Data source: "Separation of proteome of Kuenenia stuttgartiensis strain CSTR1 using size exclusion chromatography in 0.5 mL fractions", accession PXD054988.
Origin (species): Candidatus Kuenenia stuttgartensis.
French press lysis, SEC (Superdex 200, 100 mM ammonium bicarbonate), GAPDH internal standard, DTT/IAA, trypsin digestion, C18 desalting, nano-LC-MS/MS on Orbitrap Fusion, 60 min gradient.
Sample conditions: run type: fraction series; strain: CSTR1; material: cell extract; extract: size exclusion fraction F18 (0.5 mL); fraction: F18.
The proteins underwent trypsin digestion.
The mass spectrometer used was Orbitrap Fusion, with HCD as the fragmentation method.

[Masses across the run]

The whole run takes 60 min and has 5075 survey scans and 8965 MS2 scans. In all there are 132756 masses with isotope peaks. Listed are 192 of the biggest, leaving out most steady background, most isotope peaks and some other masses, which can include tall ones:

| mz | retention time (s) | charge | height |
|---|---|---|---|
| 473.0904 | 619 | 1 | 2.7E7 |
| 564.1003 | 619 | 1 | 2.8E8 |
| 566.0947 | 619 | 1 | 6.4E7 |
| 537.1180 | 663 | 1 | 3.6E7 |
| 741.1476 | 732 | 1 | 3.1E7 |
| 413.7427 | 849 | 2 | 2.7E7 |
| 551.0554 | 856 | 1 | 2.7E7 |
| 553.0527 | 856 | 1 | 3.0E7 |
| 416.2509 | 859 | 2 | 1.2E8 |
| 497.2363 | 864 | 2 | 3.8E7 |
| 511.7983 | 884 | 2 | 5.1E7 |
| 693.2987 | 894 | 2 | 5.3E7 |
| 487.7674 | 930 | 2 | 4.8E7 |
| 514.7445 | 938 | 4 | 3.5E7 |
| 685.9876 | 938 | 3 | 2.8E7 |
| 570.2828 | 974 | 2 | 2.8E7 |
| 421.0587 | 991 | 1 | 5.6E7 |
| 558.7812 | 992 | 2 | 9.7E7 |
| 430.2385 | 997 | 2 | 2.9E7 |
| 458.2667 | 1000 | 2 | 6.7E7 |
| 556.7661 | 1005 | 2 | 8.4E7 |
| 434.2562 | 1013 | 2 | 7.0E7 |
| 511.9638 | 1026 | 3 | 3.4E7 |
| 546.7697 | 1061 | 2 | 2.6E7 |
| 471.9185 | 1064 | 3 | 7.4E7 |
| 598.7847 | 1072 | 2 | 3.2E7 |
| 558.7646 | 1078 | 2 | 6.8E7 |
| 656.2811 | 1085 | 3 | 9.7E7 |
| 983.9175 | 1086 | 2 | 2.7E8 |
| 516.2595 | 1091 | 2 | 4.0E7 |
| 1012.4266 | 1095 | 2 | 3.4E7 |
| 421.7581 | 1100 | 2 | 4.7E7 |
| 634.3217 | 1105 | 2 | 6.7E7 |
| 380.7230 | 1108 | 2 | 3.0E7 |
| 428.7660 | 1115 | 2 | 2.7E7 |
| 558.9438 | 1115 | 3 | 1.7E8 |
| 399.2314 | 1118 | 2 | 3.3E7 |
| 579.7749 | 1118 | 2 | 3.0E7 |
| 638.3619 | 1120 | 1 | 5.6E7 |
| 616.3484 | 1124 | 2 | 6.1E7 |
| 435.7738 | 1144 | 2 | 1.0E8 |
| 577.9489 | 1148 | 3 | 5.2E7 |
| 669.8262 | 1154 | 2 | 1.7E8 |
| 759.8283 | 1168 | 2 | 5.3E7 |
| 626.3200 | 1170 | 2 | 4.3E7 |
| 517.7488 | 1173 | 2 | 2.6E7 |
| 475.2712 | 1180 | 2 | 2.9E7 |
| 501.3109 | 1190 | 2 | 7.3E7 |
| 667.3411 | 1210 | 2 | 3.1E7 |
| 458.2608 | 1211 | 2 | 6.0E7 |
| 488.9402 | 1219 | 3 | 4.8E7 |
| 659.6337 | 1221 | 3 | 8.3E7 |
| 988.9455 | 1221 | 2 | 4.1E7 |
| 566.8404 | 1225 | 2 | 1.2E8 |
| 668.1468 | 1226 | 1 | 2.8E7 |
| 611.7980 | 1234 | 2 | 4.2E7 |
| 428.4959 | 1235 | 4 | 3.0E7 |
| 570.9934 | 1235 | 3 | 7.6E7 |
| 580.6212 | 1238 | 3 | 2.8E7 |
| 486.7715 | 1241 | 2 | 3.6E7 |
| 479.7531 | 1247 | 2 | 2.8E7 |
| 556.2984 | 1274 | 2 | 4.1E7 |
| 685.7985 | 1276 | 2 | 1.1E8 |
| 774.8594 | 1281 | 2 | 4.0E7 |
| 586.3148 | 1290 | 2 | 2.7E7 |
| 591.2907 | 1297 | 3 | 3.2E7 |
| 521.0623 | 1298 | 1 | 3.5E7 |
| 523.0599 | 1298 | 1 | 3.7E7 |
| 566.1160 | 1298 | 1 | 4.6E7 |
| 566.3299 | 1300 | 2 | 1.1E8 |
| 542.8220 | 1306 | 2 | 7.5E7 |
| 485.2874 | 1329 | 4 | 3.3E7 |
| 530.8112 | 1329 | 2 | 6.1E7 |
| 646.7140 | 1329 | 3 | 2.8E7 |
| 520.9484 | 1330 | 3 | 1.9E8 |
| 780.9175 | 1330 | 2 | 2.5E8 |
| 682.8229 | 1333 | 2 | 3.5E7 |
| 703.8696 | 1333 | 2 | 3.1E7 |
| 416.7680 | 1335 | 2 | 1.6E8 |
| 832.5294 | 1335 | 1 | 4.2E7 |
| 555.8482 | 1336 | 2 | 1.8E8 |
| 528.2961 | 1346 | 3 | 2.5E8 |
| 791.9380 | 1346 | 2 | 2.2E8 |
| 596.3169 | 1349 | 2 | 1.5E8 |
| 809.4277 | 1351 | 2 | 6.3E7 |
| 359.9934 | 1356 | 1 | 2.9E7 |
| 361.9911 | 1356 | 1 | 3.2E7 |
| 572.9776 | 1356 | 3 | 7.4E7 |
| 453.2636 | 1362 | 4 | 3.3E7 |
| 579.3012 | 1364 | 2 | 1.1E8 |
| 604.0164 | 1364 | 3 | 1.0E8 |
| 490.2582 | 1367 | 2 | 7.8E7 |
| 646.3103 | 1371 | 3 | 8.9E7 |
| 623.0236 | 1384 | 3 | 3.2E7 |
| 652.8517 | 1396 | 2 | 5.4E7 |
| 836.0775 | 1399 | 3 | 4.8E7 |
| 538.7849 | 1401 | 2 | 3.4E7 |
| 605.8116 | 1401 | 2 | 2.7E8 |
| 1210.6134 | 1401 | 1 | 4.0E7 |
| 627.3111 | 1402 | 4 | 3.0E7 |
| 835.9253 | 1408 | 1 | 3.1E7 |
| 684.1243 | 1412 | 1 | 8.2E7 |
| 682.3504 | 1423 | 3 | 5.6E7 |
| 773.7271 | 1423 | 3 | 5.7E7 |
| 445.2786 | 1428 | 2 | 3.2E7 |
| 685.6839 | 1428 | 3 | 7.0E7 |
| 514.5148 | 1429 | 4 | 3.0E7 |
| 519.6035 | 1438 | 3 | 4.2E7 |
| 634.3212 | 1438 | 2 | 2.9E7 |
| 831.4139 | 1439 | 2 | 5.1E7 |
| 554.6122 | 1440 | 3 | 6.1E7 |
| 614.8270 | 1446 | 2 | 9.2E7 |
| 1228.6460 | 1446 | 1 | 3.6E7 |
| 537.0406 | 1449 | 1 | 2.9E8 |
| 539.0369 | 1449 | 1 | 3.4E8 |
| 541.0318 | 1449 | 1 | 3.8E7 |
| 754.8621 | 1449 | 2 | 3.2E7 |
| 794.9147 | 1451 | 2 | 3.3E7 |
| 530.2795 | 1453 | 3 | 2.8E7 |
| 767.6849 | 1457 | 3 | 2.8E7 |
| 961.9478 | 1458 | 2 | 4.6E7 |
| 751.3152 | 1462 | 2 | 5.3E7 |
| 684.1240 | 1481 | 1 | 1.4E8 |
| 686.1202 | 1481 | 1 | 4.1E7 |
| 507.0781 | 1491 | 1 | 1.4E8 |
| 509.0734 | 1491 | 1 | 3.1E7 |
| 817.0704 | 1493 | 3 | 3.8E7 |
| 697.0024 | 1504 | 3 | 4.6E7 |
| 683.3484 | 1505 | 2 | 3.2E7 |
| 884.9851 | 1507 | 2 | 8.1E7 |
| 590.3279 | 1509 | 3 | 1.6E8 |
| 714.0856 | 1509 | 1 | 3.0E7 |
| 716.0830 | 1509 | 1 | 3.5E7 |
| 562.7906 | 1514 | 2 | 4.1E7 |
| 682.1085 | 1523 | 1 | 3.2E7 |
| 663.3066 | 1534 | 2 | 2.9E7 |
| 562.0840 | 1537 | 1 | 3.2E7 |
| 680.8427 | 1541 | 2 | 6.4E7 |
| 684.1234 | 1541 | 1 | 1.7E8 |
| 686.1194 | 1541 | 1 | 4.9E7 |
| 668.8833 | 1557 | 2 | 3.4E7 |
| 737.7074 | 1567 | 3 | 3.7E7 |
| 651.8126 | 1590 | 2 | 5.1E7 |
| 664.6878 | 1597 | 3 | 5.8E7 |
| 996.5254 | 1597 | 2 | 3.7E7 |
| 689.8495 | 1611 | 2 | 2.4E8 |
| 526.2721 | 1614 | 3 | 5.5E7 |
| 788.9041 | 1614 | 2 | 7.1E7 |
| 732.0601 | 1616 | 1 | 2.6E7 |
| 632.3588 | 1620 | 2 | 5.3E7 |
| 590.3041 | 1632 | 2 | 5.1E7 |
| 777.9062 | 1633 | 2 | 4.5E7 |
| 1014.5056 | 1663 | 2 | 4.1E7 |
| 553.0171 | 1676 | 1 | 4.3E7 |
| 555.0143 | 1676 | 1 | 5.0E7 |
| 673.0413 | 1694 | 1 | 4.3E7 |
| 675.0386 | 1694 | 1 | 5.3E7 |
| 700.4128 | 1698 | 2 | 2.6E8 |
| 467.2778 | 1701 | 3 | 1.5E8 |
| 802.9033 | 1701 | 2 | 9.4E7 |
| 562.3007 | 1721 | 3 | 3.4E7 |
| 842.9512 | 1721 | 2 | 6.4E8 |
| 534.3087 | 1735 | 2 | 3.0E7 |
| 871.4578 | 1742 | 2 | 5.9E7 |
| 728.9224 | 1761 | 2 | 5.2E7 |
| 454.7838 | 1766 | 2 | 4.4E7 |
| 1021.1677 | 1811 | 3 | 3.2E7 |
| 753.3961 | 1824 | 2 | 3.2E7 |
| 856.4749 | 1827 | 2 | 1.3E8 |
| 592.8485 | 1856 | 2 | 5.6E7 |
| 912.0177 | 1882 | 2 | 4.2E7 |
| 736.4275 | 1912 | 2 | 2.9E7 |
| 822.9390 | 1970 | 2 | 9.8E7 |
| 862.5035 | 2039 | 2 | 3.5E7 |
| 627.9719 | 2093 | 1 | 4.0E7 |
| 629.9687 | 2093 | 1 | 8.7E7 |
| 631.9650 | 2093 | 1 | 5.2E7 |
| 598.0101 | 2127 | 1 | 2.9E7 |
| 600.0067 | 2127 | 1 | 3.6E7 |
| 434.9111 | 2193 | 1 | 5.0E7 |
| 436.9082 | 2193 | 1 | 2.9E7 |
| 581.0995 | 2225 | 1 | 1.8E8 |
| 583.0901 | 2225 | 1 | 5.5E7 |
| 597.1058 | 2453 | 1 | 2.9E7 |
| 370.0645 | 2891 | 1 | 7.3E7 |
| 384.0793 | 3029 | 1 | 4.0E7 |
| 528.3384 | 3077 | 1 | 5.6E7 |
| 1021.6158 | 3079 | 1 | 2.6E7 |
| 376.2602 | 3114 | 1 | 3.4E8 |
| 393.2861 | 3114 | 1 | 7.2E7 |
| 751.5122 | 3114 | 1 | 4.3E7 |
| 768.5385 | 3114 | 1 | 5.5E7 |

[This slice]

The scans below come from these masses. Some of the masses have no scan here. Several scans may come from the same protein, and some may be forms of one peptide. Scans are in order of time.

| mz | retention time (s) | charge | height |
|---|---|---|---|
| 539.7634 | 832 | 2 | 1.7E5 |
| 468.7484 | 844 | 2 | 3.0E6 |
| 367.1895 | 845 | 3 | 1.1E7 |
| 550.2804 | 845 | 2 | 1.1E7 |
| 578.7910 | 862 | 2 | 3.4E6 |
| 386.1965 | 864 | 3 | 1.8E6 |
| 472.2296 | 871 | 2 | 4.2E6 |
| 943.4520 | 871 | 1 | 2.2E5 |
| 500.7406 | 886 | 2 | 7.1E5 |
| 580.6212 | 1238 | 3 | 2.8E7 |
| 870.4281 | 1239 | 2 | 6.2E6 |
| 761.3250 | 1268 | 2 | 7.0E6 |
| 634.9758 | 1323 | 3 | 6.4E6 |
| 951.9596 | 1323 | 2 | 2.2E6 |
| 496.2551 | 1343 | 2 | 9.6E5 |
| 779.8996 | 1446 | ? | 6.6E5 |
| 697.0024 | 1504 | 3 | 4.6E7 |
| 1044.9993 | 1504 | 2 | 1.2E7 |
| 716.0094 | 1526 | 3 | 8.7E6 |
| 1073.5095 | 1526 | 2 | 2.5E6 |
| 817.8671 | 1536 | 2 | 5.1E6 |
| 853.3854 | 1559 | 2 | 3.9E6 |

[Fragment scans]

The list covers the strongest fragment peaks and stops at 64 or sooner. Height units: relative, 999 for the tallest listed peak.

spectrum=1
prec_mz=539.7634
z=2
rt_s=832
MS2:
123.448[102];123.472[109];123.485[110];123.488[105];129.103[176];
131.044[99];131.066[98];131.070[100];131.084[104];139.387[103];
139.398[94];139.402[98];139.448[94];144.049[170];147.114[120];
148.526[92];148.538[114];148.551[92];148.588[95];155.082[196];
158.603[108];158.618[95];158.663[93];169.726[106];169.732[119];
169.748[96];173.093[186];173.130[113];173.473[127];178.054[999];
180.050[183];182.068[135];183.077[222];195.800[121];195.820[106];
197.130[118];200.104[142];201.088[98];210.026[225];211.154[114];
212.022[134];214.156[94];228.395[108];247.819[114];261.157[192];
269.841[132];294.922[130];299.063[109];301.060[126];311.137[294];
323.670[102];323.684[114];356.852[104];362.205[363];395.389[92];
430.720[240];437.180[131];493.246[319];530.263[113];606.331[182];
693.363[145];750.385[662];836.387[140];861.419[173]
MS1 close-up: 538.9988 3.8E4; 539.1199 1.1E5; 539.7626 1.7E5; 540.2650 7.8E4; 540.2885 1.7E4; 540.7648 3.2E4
Match: EAQGSLMTNK 99%
Explained peaks: y1-H2O+ = 129.103, y1+ = 147.114, a2+ = 173.093, b2-H2O+ = 183.077, b2+ = 201.088, y2+ = 261.157, b3-H2O+ = 311.137, y3+ = 362.205, y8-H2O++ = 430.720, y4+ = 493.246, y5+ = 606.331, y6+ = 693.363, y7+ = 750.385, y8-NH3+ = 861.419

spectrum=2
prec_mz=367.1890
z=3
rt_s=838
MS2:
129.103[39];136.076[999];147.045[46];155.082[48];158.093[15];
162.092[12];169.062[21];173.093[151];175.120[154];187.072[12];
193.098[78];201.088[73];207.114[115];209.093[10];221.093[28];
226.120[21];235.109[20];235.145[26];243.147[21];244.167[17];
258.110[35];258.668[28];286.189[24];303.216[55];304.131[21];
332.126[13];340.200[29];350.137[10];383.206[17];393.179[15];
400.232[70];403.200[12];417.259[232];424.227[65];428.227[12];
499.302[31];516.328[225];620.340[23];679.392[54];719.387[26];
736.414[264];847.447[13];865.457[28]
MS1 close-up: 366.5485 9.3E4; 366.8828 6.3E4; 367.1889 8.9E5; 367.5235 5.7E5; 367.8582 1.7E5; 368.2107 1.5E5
Match: YAEGYVNKR 99%
Explained peaks: immonium Y = 136.076, y1-NH3+ = 158.093, int. EG-H2O = 169.062, int. AE-CO = 173.093, y1+ = 175.120, int. EG = 187.072, int. GY-CO = 193.098, int. AE = 201.088, a2+ = 207.114, int. GY = 221.093, b2+ = 235.109, int. NK = 243.147, int. AEG = 258.110, y4++ = 258.668, y2-NH3+ = 286.189, y2+ = 303.216, int. EGY-H2O = 332.126, y5++ = 340.200, int. EGY = 350.137, y3-NH3+ = 400.232, y3+ = 417.259, y7-H2O++ = 424.227, y4-NH3+ = 499.302, y4+ = 516.328, y5+ = 679.392, y6-NH3+ = 719.387, y6+ = 736.414, y7-H2O+ = 847.447, y7+ = 865.457

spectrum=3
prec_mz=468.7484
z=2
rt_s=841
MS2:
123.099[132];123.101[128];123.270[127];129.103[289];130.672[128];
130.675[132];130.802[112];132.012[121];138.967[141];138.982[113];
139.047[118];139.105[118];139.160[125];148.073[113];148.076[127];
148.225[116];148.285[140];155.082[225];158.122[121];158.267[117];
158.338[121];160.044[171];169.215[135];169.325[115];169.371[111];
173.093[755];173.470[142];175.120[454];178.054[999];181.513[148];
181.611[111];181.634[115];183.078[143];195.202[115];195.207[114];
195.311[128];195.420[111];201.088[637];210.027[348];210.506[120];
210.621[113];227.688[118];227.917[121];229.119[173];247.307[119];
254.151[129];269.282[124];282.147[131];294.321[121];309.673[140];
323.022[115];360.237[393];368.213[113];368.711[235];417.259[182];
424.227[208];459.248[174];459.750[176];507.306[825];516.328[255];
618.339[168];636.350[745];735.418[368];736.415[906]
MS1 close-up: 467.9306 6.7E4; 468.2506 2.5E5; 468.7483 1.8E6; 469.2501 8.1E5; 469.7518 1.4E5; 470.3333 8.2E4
Compared with scan 2, this peptide measures about 163.06 Da lighter. The two peak together, so the shorter may have broken off the longer in the ion source. Recurring here: that scan's y1+, y3+, y4+ and y6+.
Match: AEGYVNKR 65% or EAVEFGKR selected as M+1 20%
Explained peaks (top candidate): a2+ = 173.093, y1+ = 175.120, b2-H2O+ = 183.078, b2+ = 201.088, y6++ = 368.711, y3+ = 417.259, y7-H2O++ = 424.227, p-H2O++ = 459.750, y4+ = 516.328, y6+ = 736.415

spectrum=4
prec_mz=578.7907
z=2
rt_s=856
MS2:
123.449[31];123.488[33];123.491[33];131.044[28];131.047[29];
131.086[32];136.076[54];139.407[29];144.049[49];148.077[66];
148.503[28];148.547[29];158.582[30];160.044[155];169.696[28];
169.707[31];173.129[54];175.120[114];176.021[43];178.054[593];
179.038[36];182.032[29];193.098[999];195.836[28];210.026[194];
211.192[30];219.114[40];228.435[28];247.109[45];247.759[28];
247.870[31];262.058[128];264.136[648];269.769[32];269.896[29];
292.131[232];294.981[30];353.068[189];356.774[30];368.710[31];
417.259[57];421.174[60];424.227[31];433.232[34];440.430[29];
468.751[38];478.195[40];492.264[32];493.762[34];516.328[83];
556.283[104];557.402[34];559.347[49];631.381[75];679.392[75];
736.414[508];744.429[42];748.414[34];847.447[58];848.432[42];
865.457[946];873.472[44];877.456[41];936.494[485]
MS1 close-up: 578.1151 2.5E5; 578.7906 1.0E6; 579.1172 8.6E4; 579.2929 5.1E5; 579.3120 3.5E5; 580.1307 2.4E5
Relative to scan 2, this peptide measures about 57.02 Da heavier. Recurring here: scan 2's y1+, y3+, y4+, y5+, y6+ and y7+. Moved by the same mass, divided by the ion's charge: that scan's b2+ to 292.131, y5++ to 368.710 (y6++ here).
Match: [Carbamidomethyl]-YAEGYVNKR 80%
Explained peaks: immonium Y = 136.076, y1+ = 175.120, a1+ = 193.098, a2+ = 264.136, b2+ = 292.131, y6++ = 368.710, y3+ = 417.259, b3+ = 421.174, y7-H2O++ = 424.227, y7++ = 433.232, y8++ = 468.751, b4+ = 478.195, y4+ = 516.328, y5+ = 679.392, y6+ = 736.414, y7-H2O+ = 847.447, y7-NH3+ = 848.432, y7+ = 865.457, y8+ = 936.494

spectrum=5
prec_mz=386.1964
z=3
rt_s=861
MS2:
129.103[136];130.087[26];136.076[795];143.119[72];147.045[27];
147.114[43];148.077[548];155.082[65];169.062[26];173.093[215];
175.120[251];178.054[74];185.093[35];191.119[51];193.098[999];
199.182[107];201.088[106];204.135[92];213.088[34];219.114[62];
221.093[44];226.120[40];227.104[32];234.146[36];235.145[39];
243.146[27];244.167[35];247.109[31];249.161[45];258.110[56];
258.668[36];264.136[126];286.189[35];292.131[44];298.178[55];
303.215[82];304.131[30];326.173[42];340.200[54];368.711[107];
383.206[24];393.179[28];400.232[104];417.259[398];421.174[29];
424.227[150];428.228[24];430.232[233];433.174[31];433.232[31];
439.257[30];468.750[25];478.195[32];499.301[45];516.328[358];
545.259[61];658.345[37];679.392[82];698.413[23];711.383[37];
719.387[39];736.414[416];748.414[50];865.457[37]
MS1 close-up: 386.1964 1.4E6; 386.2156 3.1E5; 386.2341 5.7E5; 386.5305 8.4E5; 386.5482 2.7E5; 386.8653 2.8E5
Compared with scan 2, this peptide measures about 57.02 Da heavier. Shared peaks include scan 2's y2+, y3+, y4+, y4++, y5+, y5++, y6+ and y7+. Moved by the same mass: that scan's b2+ to 292.131.
Match: [Carbamidomethyl]-YAEGYVNKR 90%
Explained peaks: immonium Y = 136.076, int. AE-CO = 173.093, y1+ = 175.120, a1+ = 193.098, int. AE = 201.088, b1+ = 221.093, int. NK = 243.146, int. AEG = 258.110, y4++ = 258.668, a2+ = 264.136, y2-NH3+ = 286.189, b2+ = 292.131, y2+ = 303.215, y5++ = 340.200, y6++ = 368.711, a3+ = 393.179, y3-NH3+ = 400.232, y3+ = 417.259, b3+ = 421.174, y7-H2O++ = 424.227, y7++ = 433.232, y8++ = 468.750, b4+ = 478.195, y4-NH3+ = 499.301, y4+ = 516.328, y5+ = 679.392, y6-NH3+ = 719.387, y6+ = 736.414, y7+ = 865.457

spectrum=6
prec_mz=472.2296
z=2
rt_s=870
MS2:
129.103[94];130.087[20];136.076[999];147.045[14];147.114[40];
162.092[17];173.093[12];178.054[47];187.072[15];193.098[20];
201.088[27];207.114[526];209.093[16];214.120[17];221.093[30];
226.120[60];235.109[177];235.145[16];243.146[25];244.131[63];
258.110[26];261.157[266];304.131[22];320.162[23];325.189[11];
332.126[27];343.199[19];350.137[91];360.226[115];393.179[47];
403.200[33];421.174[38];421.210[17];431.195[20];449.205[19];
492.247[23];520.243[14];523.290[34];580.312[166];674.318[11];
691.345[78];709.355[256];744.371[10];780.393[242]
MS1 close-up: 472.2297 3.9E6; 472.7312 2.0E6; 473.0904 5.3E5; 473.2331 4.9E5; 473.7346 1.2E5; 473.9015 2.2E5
Compared with scan 2, the neutral mass is about 156.10 Da lighter. The peaks in common include scan 2's b2+. Shifted by that mass: scan 2's y2+ to 147.114 (y1+ here), y3+ to 261.157 (y2+ here), y4+ to 360.226 (y3+ here), y5+ to 523.290 (y4+ here), y6+ to 580.312 (y5+ here).
Match: YAEGYVNK 99%
Explained peaks: y1-H2O+ = 129.103, y1-NH3+ = 130.087, immonium Y = 136.076, y1+ = 147.114, int. AE-CO = 173.093, int. EG = 187.072, int. GY-CO = 193.098, int. AE = 201.088, a2+ = 207.114, int. VN = 214.120, int. GY = 221.093, b2+ = 235.109, y2-H2O+ = 243.146, y2-NH3+ = 244.131, int. AEG = 258.110, y2+ = 261.157, int. GYV = 320.162, int. EGY-H2O = 332.126, y3-NH3+ = 343.199, int. EGY = 350.137, y3+ = 360.226, a4+ = 393.179, b4+ = 421.174, int. EGYV = 449.205, y4+ = 523.290, y5+ = 580.312, y6-H2O+ = 691.345, y6+ = 709.355, y7+ = 780.393

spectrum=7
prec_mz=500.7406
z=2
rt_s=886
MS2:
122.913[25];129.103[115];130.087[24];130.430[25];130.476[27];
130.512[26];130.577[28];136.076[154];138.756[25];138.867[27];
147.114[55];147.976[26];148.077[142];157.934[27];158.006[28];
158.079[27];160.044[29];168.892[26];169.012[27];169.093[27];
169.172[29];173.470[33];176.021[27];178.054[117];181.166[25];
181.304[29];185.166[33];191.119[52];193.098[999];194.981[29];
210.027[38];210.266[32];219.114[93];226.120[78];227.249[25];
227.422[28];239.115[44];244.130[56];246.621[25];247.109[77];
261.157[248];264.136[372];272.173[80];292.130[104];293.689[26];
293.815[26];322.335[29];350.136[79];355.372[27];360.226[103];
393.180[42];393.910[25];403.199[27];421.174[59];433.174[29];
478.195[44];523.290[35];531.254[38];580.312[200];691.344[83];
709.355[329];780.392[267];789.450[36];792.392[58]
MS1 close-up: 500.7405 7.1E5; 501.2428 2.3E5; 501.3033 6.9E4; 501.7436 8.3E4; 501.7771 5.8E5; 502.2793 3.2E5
Against scan 6, this peptide measures about 57.02 Da heavier. Shared peaks include that scan's y1+, y2+, y3+, y4+, y5+, y6+ and y7+. Shifted by that mass: scan 6's b2+ to 292.130, b4+ to 478.195.
Match: [Carbamidomethyl]-YAEGYVNK 90%
Explained peaks: y1-H2O+ = 129.103, y1-NH3+ = 130.087, immonium Y = 136.076, y1+ = 147.114, a1+ = 193.098, y2-NH3+ = 244.130, y2+ = 261.157, a2+ = 264.136, b2+ = 292.130, int. EGY = 350.136, y3+ = 360.226, a3+ = 393.180, b3+ = 421.174, b4+ = 478.195, y4+ = 523.290, y5+ = 580.312, y6-H2O+ = 691.344, y6+ = 709.355, y7+ = 780.392

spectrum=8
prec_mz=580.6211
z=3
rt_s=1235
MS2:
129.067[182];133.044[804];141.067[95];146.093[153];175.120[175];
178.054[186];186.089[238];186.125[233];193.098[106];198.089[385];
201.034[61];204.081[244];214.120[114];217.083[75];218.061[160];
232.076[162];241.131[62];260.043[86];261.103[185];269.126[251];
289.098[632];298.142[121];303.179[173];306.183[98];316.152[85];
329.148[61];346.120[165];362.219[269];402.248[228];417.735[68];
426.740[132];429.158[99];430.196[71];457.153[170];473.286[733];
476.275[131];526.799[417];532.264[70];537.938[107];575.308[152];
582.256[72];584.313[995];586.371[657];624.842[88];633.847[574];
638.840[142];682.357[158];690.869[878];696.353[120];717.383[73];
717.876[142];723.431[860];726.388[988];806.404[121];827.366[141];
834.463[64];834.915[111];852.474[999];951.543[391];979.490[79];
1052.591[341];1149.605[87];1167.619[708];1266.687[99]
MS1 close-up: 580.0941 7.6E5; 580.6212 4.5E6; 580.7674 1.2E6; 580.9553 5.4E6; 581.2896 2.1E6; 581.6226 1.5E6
Match: AGC[Carbamidomethyl]ANVDTVEHLAVQR 99%
Explained peaks: b2+ = 129.067, immonium C(cam) = 133.044, y1+ = 175.120, int. AN = 186.089, int. NV-CO = 186.125, int. C[Carbamidomethyl]A-CO = 204.081, int. NV = 214.120, int. DT = 217.083, int. GC[Carbamidomethyl] = 218.061, int. C[Carbamidomethyl]A = 232.076, a3+ = 261.103, b3+ = 289.098, int. VDT-H2O = 298.142, y2+ = 303.179, int. VDT = 316.152, int. NVD = 329.148, int. C[Carbamidomethyl]AN = 346.120, y6++ = 362.219, y3+ = 402.248, y7-H2O++ = 417.735, y7++ = 426.740, int. NVDT = 430.196, b5-NH3+ = 457.153, y4+ = 473.286, y8++ = 476.275, y9++ = 526.799, y14+++ = 537.938, y10-H2O++ = 575.308, y10++ = 584.313, y5+ = 586.371, y11-H2O++ = 624.842, y11++ = 633.847, y12-NH3++ = 682.357, y12++ = 690.869, y13-H2O++ = 717.383, y13-NH3++ = 717.876, y6+ = 723.431, y13++ = 726.388, y14++ = 806.404, y7-H2O+ = 834.463, y15++ = 834.915, y7+ = 852.474, y8+ = 951.543, y9+ = 1052.591, y10-H2O+ = 1149.605, y10+ = 1167.619, y11+ = 1266.687

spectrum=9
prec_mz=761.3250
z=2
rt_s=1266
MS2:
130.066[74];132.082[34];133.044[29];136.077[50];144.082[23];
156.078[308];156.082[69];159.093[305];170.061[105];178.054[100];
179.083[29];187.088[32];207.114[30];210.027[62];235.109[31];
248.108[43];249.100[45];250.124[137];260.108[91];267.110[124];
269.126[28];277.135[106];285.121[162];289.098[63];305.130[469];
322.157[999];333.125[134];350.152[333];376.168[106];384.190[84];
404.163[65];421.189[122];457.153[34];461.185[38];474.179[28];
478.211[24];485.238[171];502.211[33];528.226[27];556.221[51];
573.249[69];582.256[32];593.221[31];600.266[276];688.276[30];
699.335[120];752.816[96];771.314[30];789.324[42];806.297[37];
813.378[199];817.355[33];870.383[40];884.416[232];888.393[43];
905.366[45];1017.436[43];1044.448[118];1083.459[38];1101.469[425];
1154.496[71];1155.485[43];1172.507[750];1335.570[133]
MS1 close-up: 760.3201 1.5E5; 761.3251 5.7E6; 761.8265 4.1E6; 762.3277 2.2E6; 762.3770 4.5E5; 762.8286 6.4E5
Match: WYAGC[Carbamidomethyl]ANVDTVEH 99%
Explained peaks: immonium C(cam) = 133.044, immonium Y = 136.077, y1+ = 156.078, immonium W = 159.093, int. YA-CO = 207.114, int. YA = 235.109, y2-H2O+ = 267.110, y2+ = 285.121, int. AGC[Carbamidomethyl] = 289.098, a2+ = 322.157, b2+ = 350.152, y3+ = 384.190, b3+ = 421.189, b4+ = 478.211, y4+ = 485.238, y5-H2O+ = 582.256, y5+ = 600.266, y6+ = 699.335, p-NH3++ = 752.816, b7-NH3+ = 806.297, y7+ = 813.378, y8+ = 884.416, b8-NH3+ = 905.366, y9+ = 1044.448, y10-H2O+ = 1083.459, y10+ = 1101.469, y11-H2O+ = 1154.496, y11-NH3+ = 1155.485, y11+ = 1172.507, y12+ = 1335.570

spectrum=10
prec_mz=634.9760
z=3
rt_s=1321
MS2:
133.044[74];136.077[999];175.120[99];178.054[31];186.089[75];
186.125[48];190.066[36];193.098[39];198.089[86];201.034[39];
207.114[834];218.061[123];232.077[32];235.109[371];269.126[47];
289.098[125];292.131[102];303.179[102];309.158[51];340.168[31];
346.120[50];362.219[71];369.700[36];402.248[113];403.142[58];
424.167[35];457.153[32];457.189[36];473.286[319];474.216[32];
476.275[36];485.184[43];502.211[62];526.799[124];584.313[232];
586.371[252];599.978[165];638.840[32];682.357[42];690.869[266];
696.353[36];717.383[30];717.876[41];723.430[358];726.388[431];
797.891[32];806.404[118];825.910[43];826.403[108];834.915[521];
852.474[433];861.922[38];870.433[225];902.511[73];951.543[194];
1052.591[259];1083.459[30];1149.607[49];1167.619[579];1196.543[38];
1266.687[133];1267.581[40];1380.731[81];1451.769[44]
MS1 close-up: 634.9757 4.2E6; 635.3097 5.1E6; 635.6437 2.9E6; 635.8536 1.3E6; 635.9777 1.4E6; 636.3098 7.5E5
Against scan 8, this peptide measures about 163.06 Da heavier. Shared peaks include that scan's y9++, y10+, y10++, y11+, y12++, y13++, y14++ and y15++. Shifted by that mass: scan 8's b2+ to 292.131 (b3+ here).
Match: YAGC[Carbamidomethyl]ANVDTVEHLAVQR 99%
Explained peaks: immonium C(cam) = 133.044, immonium Y = 136.077, y1+ = 175.120, int. AN = 186.089, int. GC[Carbamidomethyl]-CO = 190.066, a2+ = 207.114, int. GC[Carbamidomethyl] = 218.061, int. C[Carbamidomethyl]A = 232.077, b2+ = 235.109, int. AGC[Carbamidomethyl] = 289.098, b3+ = 292.131, y2+ = 303.179, int. C[Carbamidomethyl]AN = 346.120, y6++ = 362.219, y3+ = 402.248, int. GC[Carbamidomethyl]AN = 403.142, y4+ = 473.286, y8++ = 476.275, y9++ = 526.799, y10++ = 584.313, y5+ = 586.371, y12-NH3++ = 682.357, y12++ = 690.869, y13-H2O++ = 717.383, y13-NH3++ = 717.876, y6+ = 723.430, y13++ = 726.388, y14-NH3++ = 797.891, y14++ = 806.404, y15-H2O++ = 825.910, y15-NH3++ = 826.403, y15++ = 834.915, y7+ = 852.474, y16-NH3++ = 861.922, y16++ = 870.433, y8+ = 951.543, y9+ = 1052.591, y10-H2O+ = 1149.607, y10+ = 1167.619, y11+ = 1266.687, y12+ = 1380.731, y13+ = 1451.769

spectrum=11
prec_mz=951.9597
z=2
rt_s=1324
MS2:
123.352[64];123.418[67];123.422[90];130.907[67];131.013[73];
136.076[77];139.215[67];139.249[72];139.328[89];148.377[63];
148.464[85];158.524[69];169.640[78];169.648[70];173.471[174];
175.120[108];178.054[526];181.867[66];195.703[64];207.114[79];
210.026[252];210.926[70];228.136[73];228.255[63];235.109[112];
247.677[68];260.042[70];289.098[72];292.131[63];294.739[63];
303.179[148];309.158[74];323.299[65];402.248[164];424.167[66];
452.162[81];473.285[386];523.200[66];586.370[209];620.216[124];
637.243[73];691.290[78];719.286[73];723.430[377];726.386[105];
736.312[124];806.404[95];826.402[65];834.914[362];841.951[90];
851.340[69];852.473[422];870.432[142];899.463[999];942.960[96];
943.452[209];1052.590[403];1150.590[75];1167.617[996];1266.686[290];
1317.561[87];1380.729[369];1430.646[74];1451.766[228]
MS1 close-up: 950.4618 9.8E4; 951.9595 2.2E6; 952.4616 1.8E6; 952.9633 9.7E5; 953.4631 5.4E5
The same neutral mass as scan 10, at another charge and at about the same time. Recurring here: scan 10's y10+, y11+, y12+, y13+, y13++, y14++, y15++ and y16++.
Match: YAGC[Carbamidomethyl]ANVDTVEHLAVQR 99%
Explained peaks: immonium Y = 136.076, y1+ = 175.120, a2+ = 207.114, int. VQ = 228.136, b2+ = 235.109, int. AGC[Carbamidomethyl] = 289.098, b3+ = 292.131, y2+ = 303.179, y3+ = 402.248, a4+ = 424.167, b4+ = 452.162, y4+ = 473.285, b5+ = 523.200, y5+ = 586.370, b6-NH3+ = 620.216, b6+ = 637.243, b7-NH3+ = 719.286, y6+ = 723.430, y13++ = 726.386, b7+ = 736.312, y14++ = 806.404, y15-NH3++ = 826.402, y15++ = 834.914, b8+ = 851.340, y7+ = 852.473, y16++ = 870.432, p-H2O++ = 942.960, p-NH3++ = 943.452, y9+ = 1052.590, y10-NH3+ = 1150.590, y10+ = 1167.617, y11+ = 1266.686, b12+ = 1317.561, y12+ = 1380.729, b13+ = 1430.646, y13+ = 1451.766

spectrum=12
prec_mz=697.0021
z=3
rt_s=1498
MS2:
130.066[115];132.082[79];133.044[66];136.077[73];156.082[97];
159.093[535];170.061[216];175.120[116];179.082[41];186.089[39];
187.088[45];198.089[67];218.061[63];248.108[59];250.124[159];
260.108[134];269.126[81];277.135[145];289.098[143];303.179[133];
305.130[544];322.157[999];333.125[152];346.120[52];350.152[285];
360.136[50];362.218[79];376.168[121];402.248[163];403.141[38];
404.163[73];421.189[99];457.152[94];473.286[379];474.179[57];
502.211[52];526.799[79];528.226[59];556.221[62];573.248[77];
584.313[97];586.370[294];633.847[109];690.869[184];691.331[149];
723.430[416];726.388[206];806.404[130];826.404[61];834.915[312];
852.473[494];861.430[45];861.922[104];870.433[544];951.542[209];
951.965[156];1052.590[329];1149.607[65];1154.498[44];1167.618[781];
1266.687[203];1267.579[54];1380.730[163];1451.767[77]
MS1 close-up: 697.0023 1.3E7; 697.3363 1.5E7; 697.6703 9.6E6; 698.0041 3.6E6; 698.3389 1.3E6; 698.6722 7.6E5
Compared with scan 10, this peptide measures about 186.08 Da heavier. Recurring here: scan 10's y11+, y12+, y12++, y13+, y13++, y14++, y15++ and y16++. Moved by the same mass: that scan's b2+ to 421.189 (b3+ here).
Match: WYAGC[Carbamidomethyl]ANVDTVEHLAVQR 99%
Explained peaks: immonium C(cam) = 133.044, immonium Y = 136.077, immonium W = 159.093, y1+ = 175.120, int. AN = 186.089, int. GC[Carbamidomethyl] = 218.061, int. AGC[Carbamidomethyl] = 289.098, y2+ = 303.179, a2+ = 322.157, int. C[Carbamidomethyl]AN = 346.120, b2+ = 350.152, int. AGC[Carbamidomethyl]A = 360.136, y6++ = 362.218, y3+ = 402.248, int. GC[Carbamidomethyl]AN = 403.141, b3+ = 421.189, y4+ = 473.286, y9++ = 526.799, y10++ = 584.313, y5+ = 586.370, y11++ = 633.847, y12++ = 690.869, p-NH3+++ = 691.331, y6+ = 723.430, y13++ = 726.388, y14++ = 806.404, y15-NH3++ = 826.404, y15++ = 834.915, y7+ = 852.473, y16-H2O++ = 861.430, y16-NH3++ = 861.922, y16++ = 870.433, y8+ = 951.542, y17++ = 951.965, y9+ = 1052.590, y10-H2O+ = 1149.607, y10+ = 1167.618, y11+ = 1266.687, y12+ = 1380.730, y13+ = 1451.767

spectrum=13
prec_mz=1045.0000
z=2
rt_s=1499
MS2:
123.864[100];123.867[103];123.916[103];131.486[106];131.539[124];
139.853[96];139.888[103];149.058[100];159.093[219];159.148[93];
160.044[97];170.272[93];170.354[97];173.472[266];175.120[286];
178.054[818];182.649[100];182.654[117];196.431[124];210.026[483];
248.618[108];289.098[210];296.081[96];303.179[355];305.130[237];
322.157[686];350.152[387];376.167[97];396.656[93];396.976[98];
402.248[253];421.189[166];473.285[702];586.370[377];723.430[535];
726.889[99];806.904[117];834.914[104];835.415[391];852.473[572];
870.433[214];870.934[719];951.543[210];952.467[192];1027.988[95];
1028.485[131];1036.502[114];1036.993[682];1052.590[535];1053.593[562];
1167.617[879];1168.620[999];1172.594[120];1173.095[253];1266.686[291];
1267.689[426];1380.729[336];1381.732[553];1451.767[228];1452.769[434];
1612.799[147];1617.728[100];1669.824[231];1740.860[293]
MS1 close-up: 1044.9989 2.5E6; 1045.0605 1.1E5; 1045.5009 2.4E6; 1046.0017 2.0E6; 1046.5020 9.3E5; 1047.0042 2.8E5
The same neutral mass as scan 12, at another charge and at about the same time. Recurring here: that scan's y8+, y9+, y10+, y11+, y12+, y13+, y15++ and y16++.
Match: WYAGC[Carbamidomethyl]ANVDTVEHLAVQR 99%
Explained peaks: immonium W = 159.093, y1+ = 175.120, int. AGC[Carbamidomethyl] = 289.098, y2+ = 303.179, a2+ = 322.157, b2+ = 350.152, y3+ = 402.248, b3+ = 421.189, y4+ = 473.285, y5+ = 586.370, y6+ = 723.430, y15++ = 834.914, y7+ = 852.473, y16++ = 870.433, y8+ = 951.543, y9+ = 1052.590, y9+ iso1 = 1053.593, y10+ = 1167.617, y10+ iso1 = 1168.620, y11+ = 1266.686, y11+ iso1 = 1267.689, y12+ = 1380.729, y12+ iso1 = 1381.732, y13+ = 1451.767

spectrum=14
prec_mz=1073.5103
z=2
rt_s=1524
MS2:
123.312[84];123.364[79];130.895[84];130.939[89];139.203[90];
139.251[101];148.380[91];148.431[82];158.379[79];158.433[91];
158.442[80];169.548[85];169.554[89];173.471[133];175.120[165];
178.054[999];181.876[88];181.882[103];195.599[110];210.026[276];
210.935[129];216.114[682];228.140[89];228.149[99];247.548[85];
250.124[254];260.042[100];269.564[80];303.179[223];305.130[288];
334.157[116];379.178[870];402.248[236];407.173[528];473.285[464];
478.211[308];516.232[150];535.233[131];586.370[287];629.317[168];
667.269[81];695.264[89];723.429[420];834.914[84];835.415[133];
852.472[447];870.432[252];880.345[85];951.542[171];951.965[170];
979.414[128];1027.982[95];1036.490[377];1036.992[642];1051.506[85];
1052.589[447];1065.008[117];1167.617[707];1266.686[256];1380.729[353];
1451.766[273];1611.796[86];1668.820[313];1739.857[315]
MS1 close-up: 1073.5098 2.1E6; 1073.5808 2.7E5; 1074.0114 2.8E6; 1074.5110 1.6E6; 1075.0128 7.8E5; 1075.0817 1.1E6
Compared with scan 13, this peptide measures about 57.02 Da heavier. Shared peaks include that scan's y8+, y9+, y10+, y11+, y12+, y13+, y15++ and y16++. Moved by the same mass: scan 13's b2+ to 407.173, b3+ to 478.211.
Match: [Carbamidomethyl]-WYAGC[Carbamidomethyl]ANVDTVEHLAVQR 85%
Explained peaks: y1+ = 175.120, a1+ = 216.114, y2+ = 303.179, a2+ = 379.178, y3+ = 402.248, b2+ = 407.173, y4+ = 473.285, b3+ = 478.211, b4+ = 535.233, y5+ = 586.370, a5+ = 667.269, b5+ = 695.264, y6+ = 723.429, y15++ = 834.914, y15++ iso1 = 835.415, y7+ = 852.472, y16++ = 870.432, b7+ = 880.345, y8+ = 951.542, y17++ = 951.965, b8+ = 979.414, y9+ = 1052.589, p-NH3++ = 1065.008, y10+ = 1167.617, y11+ = 1266.686, y12+ = 1380.729, y13+ = 1451.766, y14+ = 1611.796, y15+ = 1668.820, y16+ = 1739.857

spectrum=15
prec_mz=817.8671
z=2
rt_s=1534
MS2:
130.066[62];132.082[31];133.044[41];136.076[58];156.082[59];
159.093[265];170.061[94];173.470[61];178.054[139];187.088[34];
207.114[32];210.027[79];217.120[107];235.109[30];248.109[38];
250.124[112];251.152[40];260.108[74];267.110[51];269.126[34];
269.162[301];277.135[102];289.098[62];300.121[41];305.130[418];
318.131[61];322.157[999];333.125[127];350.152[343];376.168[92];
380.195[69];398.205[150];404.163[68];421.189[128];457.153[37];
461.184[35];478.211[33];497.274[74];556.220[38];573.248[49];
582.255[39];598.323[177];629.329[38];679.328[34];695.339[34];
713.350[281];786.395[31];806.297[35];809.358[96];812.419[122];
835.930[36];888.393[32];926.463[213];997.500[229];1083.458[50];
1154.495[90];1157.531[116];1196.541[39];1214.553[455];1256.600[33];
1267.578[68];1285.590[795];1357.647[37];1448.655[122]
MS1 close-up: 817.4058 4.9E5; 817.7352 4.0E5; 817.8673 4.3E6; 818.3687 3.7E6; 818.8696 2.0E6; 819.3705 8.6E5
Compared with scan 9, the neutral mass is about 113.08 Da heavier. Recurring here: that scan's b2+, b3+ and b4+. Shifted by that mass: scan 9's y1+ to 269.162 (y2+ here), y2+ to 398.205 (y3+ here), y3+ to 497.274 (y4+ here), y4+ to 598.323 (y5+ here), y5+ to 713.350 (y6+ here).
Match: WYAGC[Carbamidomethyl]ANVDTVEHL 99%
Explained peaks: immonium C(cam) = 133.044, immonium Y = 136.076, immonium W = 159.093, int. YA-CO = 207.114, int. YA = 235.109, y2-H2O+ = 251.152, int. EH = 267.110, y2+ = 269.162, int. AGC[Carbamidomethyl] = 289.098, a2+ = 322.157, b2+ = 350.152, y3-H2O+ = 380.195, y3+ = 398.205, b3+ = 421.189, b4+ = 478.211, y4+ = 497.274, y5+ = 598.323, y6-H2O+ = 695.339, y6+ = 713.350, b7-NH3+ = 806.297, p-NH3++ = 809.358, y7+ = 812.419, y8+ = 926.463, y9+ = 997.500, y10+ = 1157.531, y11-H2O+ = 1196.541, y11+ = 1214.553, y12-H2O+ = 1267.578, y12+ = 1285.590, y13+ = 1448.655

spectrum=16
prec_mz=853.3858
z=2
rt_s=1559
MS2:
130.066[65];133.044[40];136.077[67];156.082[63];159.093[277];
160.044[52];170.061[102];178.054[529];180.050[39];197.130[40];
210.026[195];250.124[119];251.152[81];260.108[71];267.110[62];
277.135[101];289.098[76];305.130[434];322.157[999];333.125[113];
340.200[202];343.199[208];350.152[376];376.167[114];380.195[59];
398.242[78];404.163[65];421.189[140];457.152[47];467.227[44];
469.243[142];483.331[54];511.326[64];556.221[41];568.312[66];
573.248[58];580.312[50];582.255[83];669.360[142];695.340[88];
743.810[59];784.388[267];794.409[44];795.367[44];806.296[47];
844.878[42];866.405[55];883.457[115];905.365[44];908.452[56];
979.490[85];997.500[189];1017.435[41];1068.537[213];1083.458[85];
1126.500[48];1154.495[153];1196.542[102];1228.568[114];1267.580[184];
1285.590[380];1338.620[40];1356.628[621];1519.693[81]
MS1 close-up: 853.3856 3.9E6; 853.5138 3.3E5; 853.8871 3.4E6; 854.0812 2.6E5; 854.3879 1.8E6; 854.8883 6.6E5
Compared with scan 15, this peptide measures about 71.04 Da heavier. Recurring here: that scan's b2+ and b3+. Moved by the same mass: that scan's y2+ to 340.200 (y3+ here), y3+ to 469.243 (y4+ here), y4+ to 568.312 (y5+ here), y5+ to 669.360 (y6+ here), y6+ to 784.388 (y7+ here).
Match: WYAGC[Carbamidomethyl]ANVDTVEHLA 99%
Explained peaks: immonium C(cam) = 133.044, immonium Y = 136.077, immonium W = 159.093, int. HL = 251.152, int. EH = 267.110, int. AGC[Carbamidomethyl] = 289.098, a2+ = 322.157, y3+ = 340.200, b2+ = 350.152, int. EHL = 380.195, b3+ = 421.189, int. TVEH = 467.227, y4+ = 469.243, y5+ = 568.312, y6+ = 669.360, b13-NH3++ = 743.810, y7+ = 784.388, b7-NH3+ = 806.296, p-NH3++ = 844.878, y8+ = 883.457, b8-NH3+ = 905.365, y9-H2O+ = 979.490, y9+ = 997.500, y10+ = 1068.537, y11+ = 1228.568, y12-H2O+ = 1267.580, y12+ = 1285.590, y13-H2O+ = 1338.620, y13+ = 1356.628, y14+ = 1519.693

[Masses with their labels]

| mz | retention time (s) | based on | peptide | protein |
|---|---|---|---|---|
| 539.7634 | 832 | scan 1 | EAQGSLMTNK | glyA |
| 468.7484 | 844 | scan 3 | AEGYVNKR (uncertain) | glyA, if the peptide is right |
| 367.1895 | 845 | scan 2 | YAEGYVNKR | glyA |
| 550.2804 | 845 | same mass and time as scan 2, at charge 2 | YAEGYVNKR | glyA |
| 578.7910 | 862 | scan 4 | [Carbamidomethyl]-YAEGYVNKR (uncertain) | glyA, if the peptide is right |
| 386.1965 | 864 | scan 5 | [Carbamidomethyl]-YAEGYVNKR | glyA |
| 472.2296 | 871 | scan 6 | YAEGYVNK | glyA |
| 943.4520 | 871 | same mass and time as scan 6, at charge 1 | YAEGYVNK | glyA |
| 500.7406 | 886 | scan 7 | [Carbamidomethyl]-YAEGYVNK | glyA |
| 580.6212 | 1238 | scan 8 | AGC[Carbamidomethyl]ANVDTVEHLAVQR | glyA |
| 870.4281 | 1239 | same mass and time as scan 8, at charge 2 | AGC[Carbamidomethyl]ANVDTVEHLAVQR | glyA |
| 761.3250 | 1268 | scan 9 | WYAGC[Carbamidomethyl]ANVDTVEH | glyA |
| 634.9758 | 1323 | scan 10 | YAGC[Carbamidomethyl]ANVDTVEHLAVQR | glyA |
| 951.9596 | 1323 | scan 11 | YAGC[Carbamidomethyl]ANVDTVEHLAVQR | glyA |
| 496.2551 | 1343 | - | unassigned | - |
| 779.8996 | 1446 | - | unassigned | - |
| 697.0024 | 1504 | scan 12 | WYAGC[Carbamidomethyl]ANVDTVEHLAVQR | glyA |
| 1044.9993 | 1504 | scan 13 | WYAGC[Carbamidomethyl]ANVDTVEHLAVQR | glyA |
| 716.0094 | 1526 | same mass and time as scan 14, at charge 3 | [Carbamidomethyl]-WYAGC[Carbamidomethyl]ANVDTVEHLAVQR | glyA |
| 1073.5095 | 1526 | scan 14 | [Carbamidomethyl]-WYAGC[Carbamidomethyl]ANVDTVEHLAVQR | glyA |
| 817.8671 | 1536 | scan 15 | WYAGC[Carbamidomethyl]ANVDTVEHL | glyA |
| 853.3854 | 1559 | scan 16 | WYAGC[Carbamidomethyl]ANVDTVEHLA | glyA |

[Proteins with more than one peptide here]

- Scans 1, 2, 5, 6, 7, 8, 9, 10, 11, 12, 13, 14, 15 and 16: 9 peptides of Serine hydroxymethyltransferase (glyA, A0A2C9CE24, Kuenenia stuttgartiensis). These scans cover residues 41-77 of its 419 residues. Scans 3 and 4 may belong here too.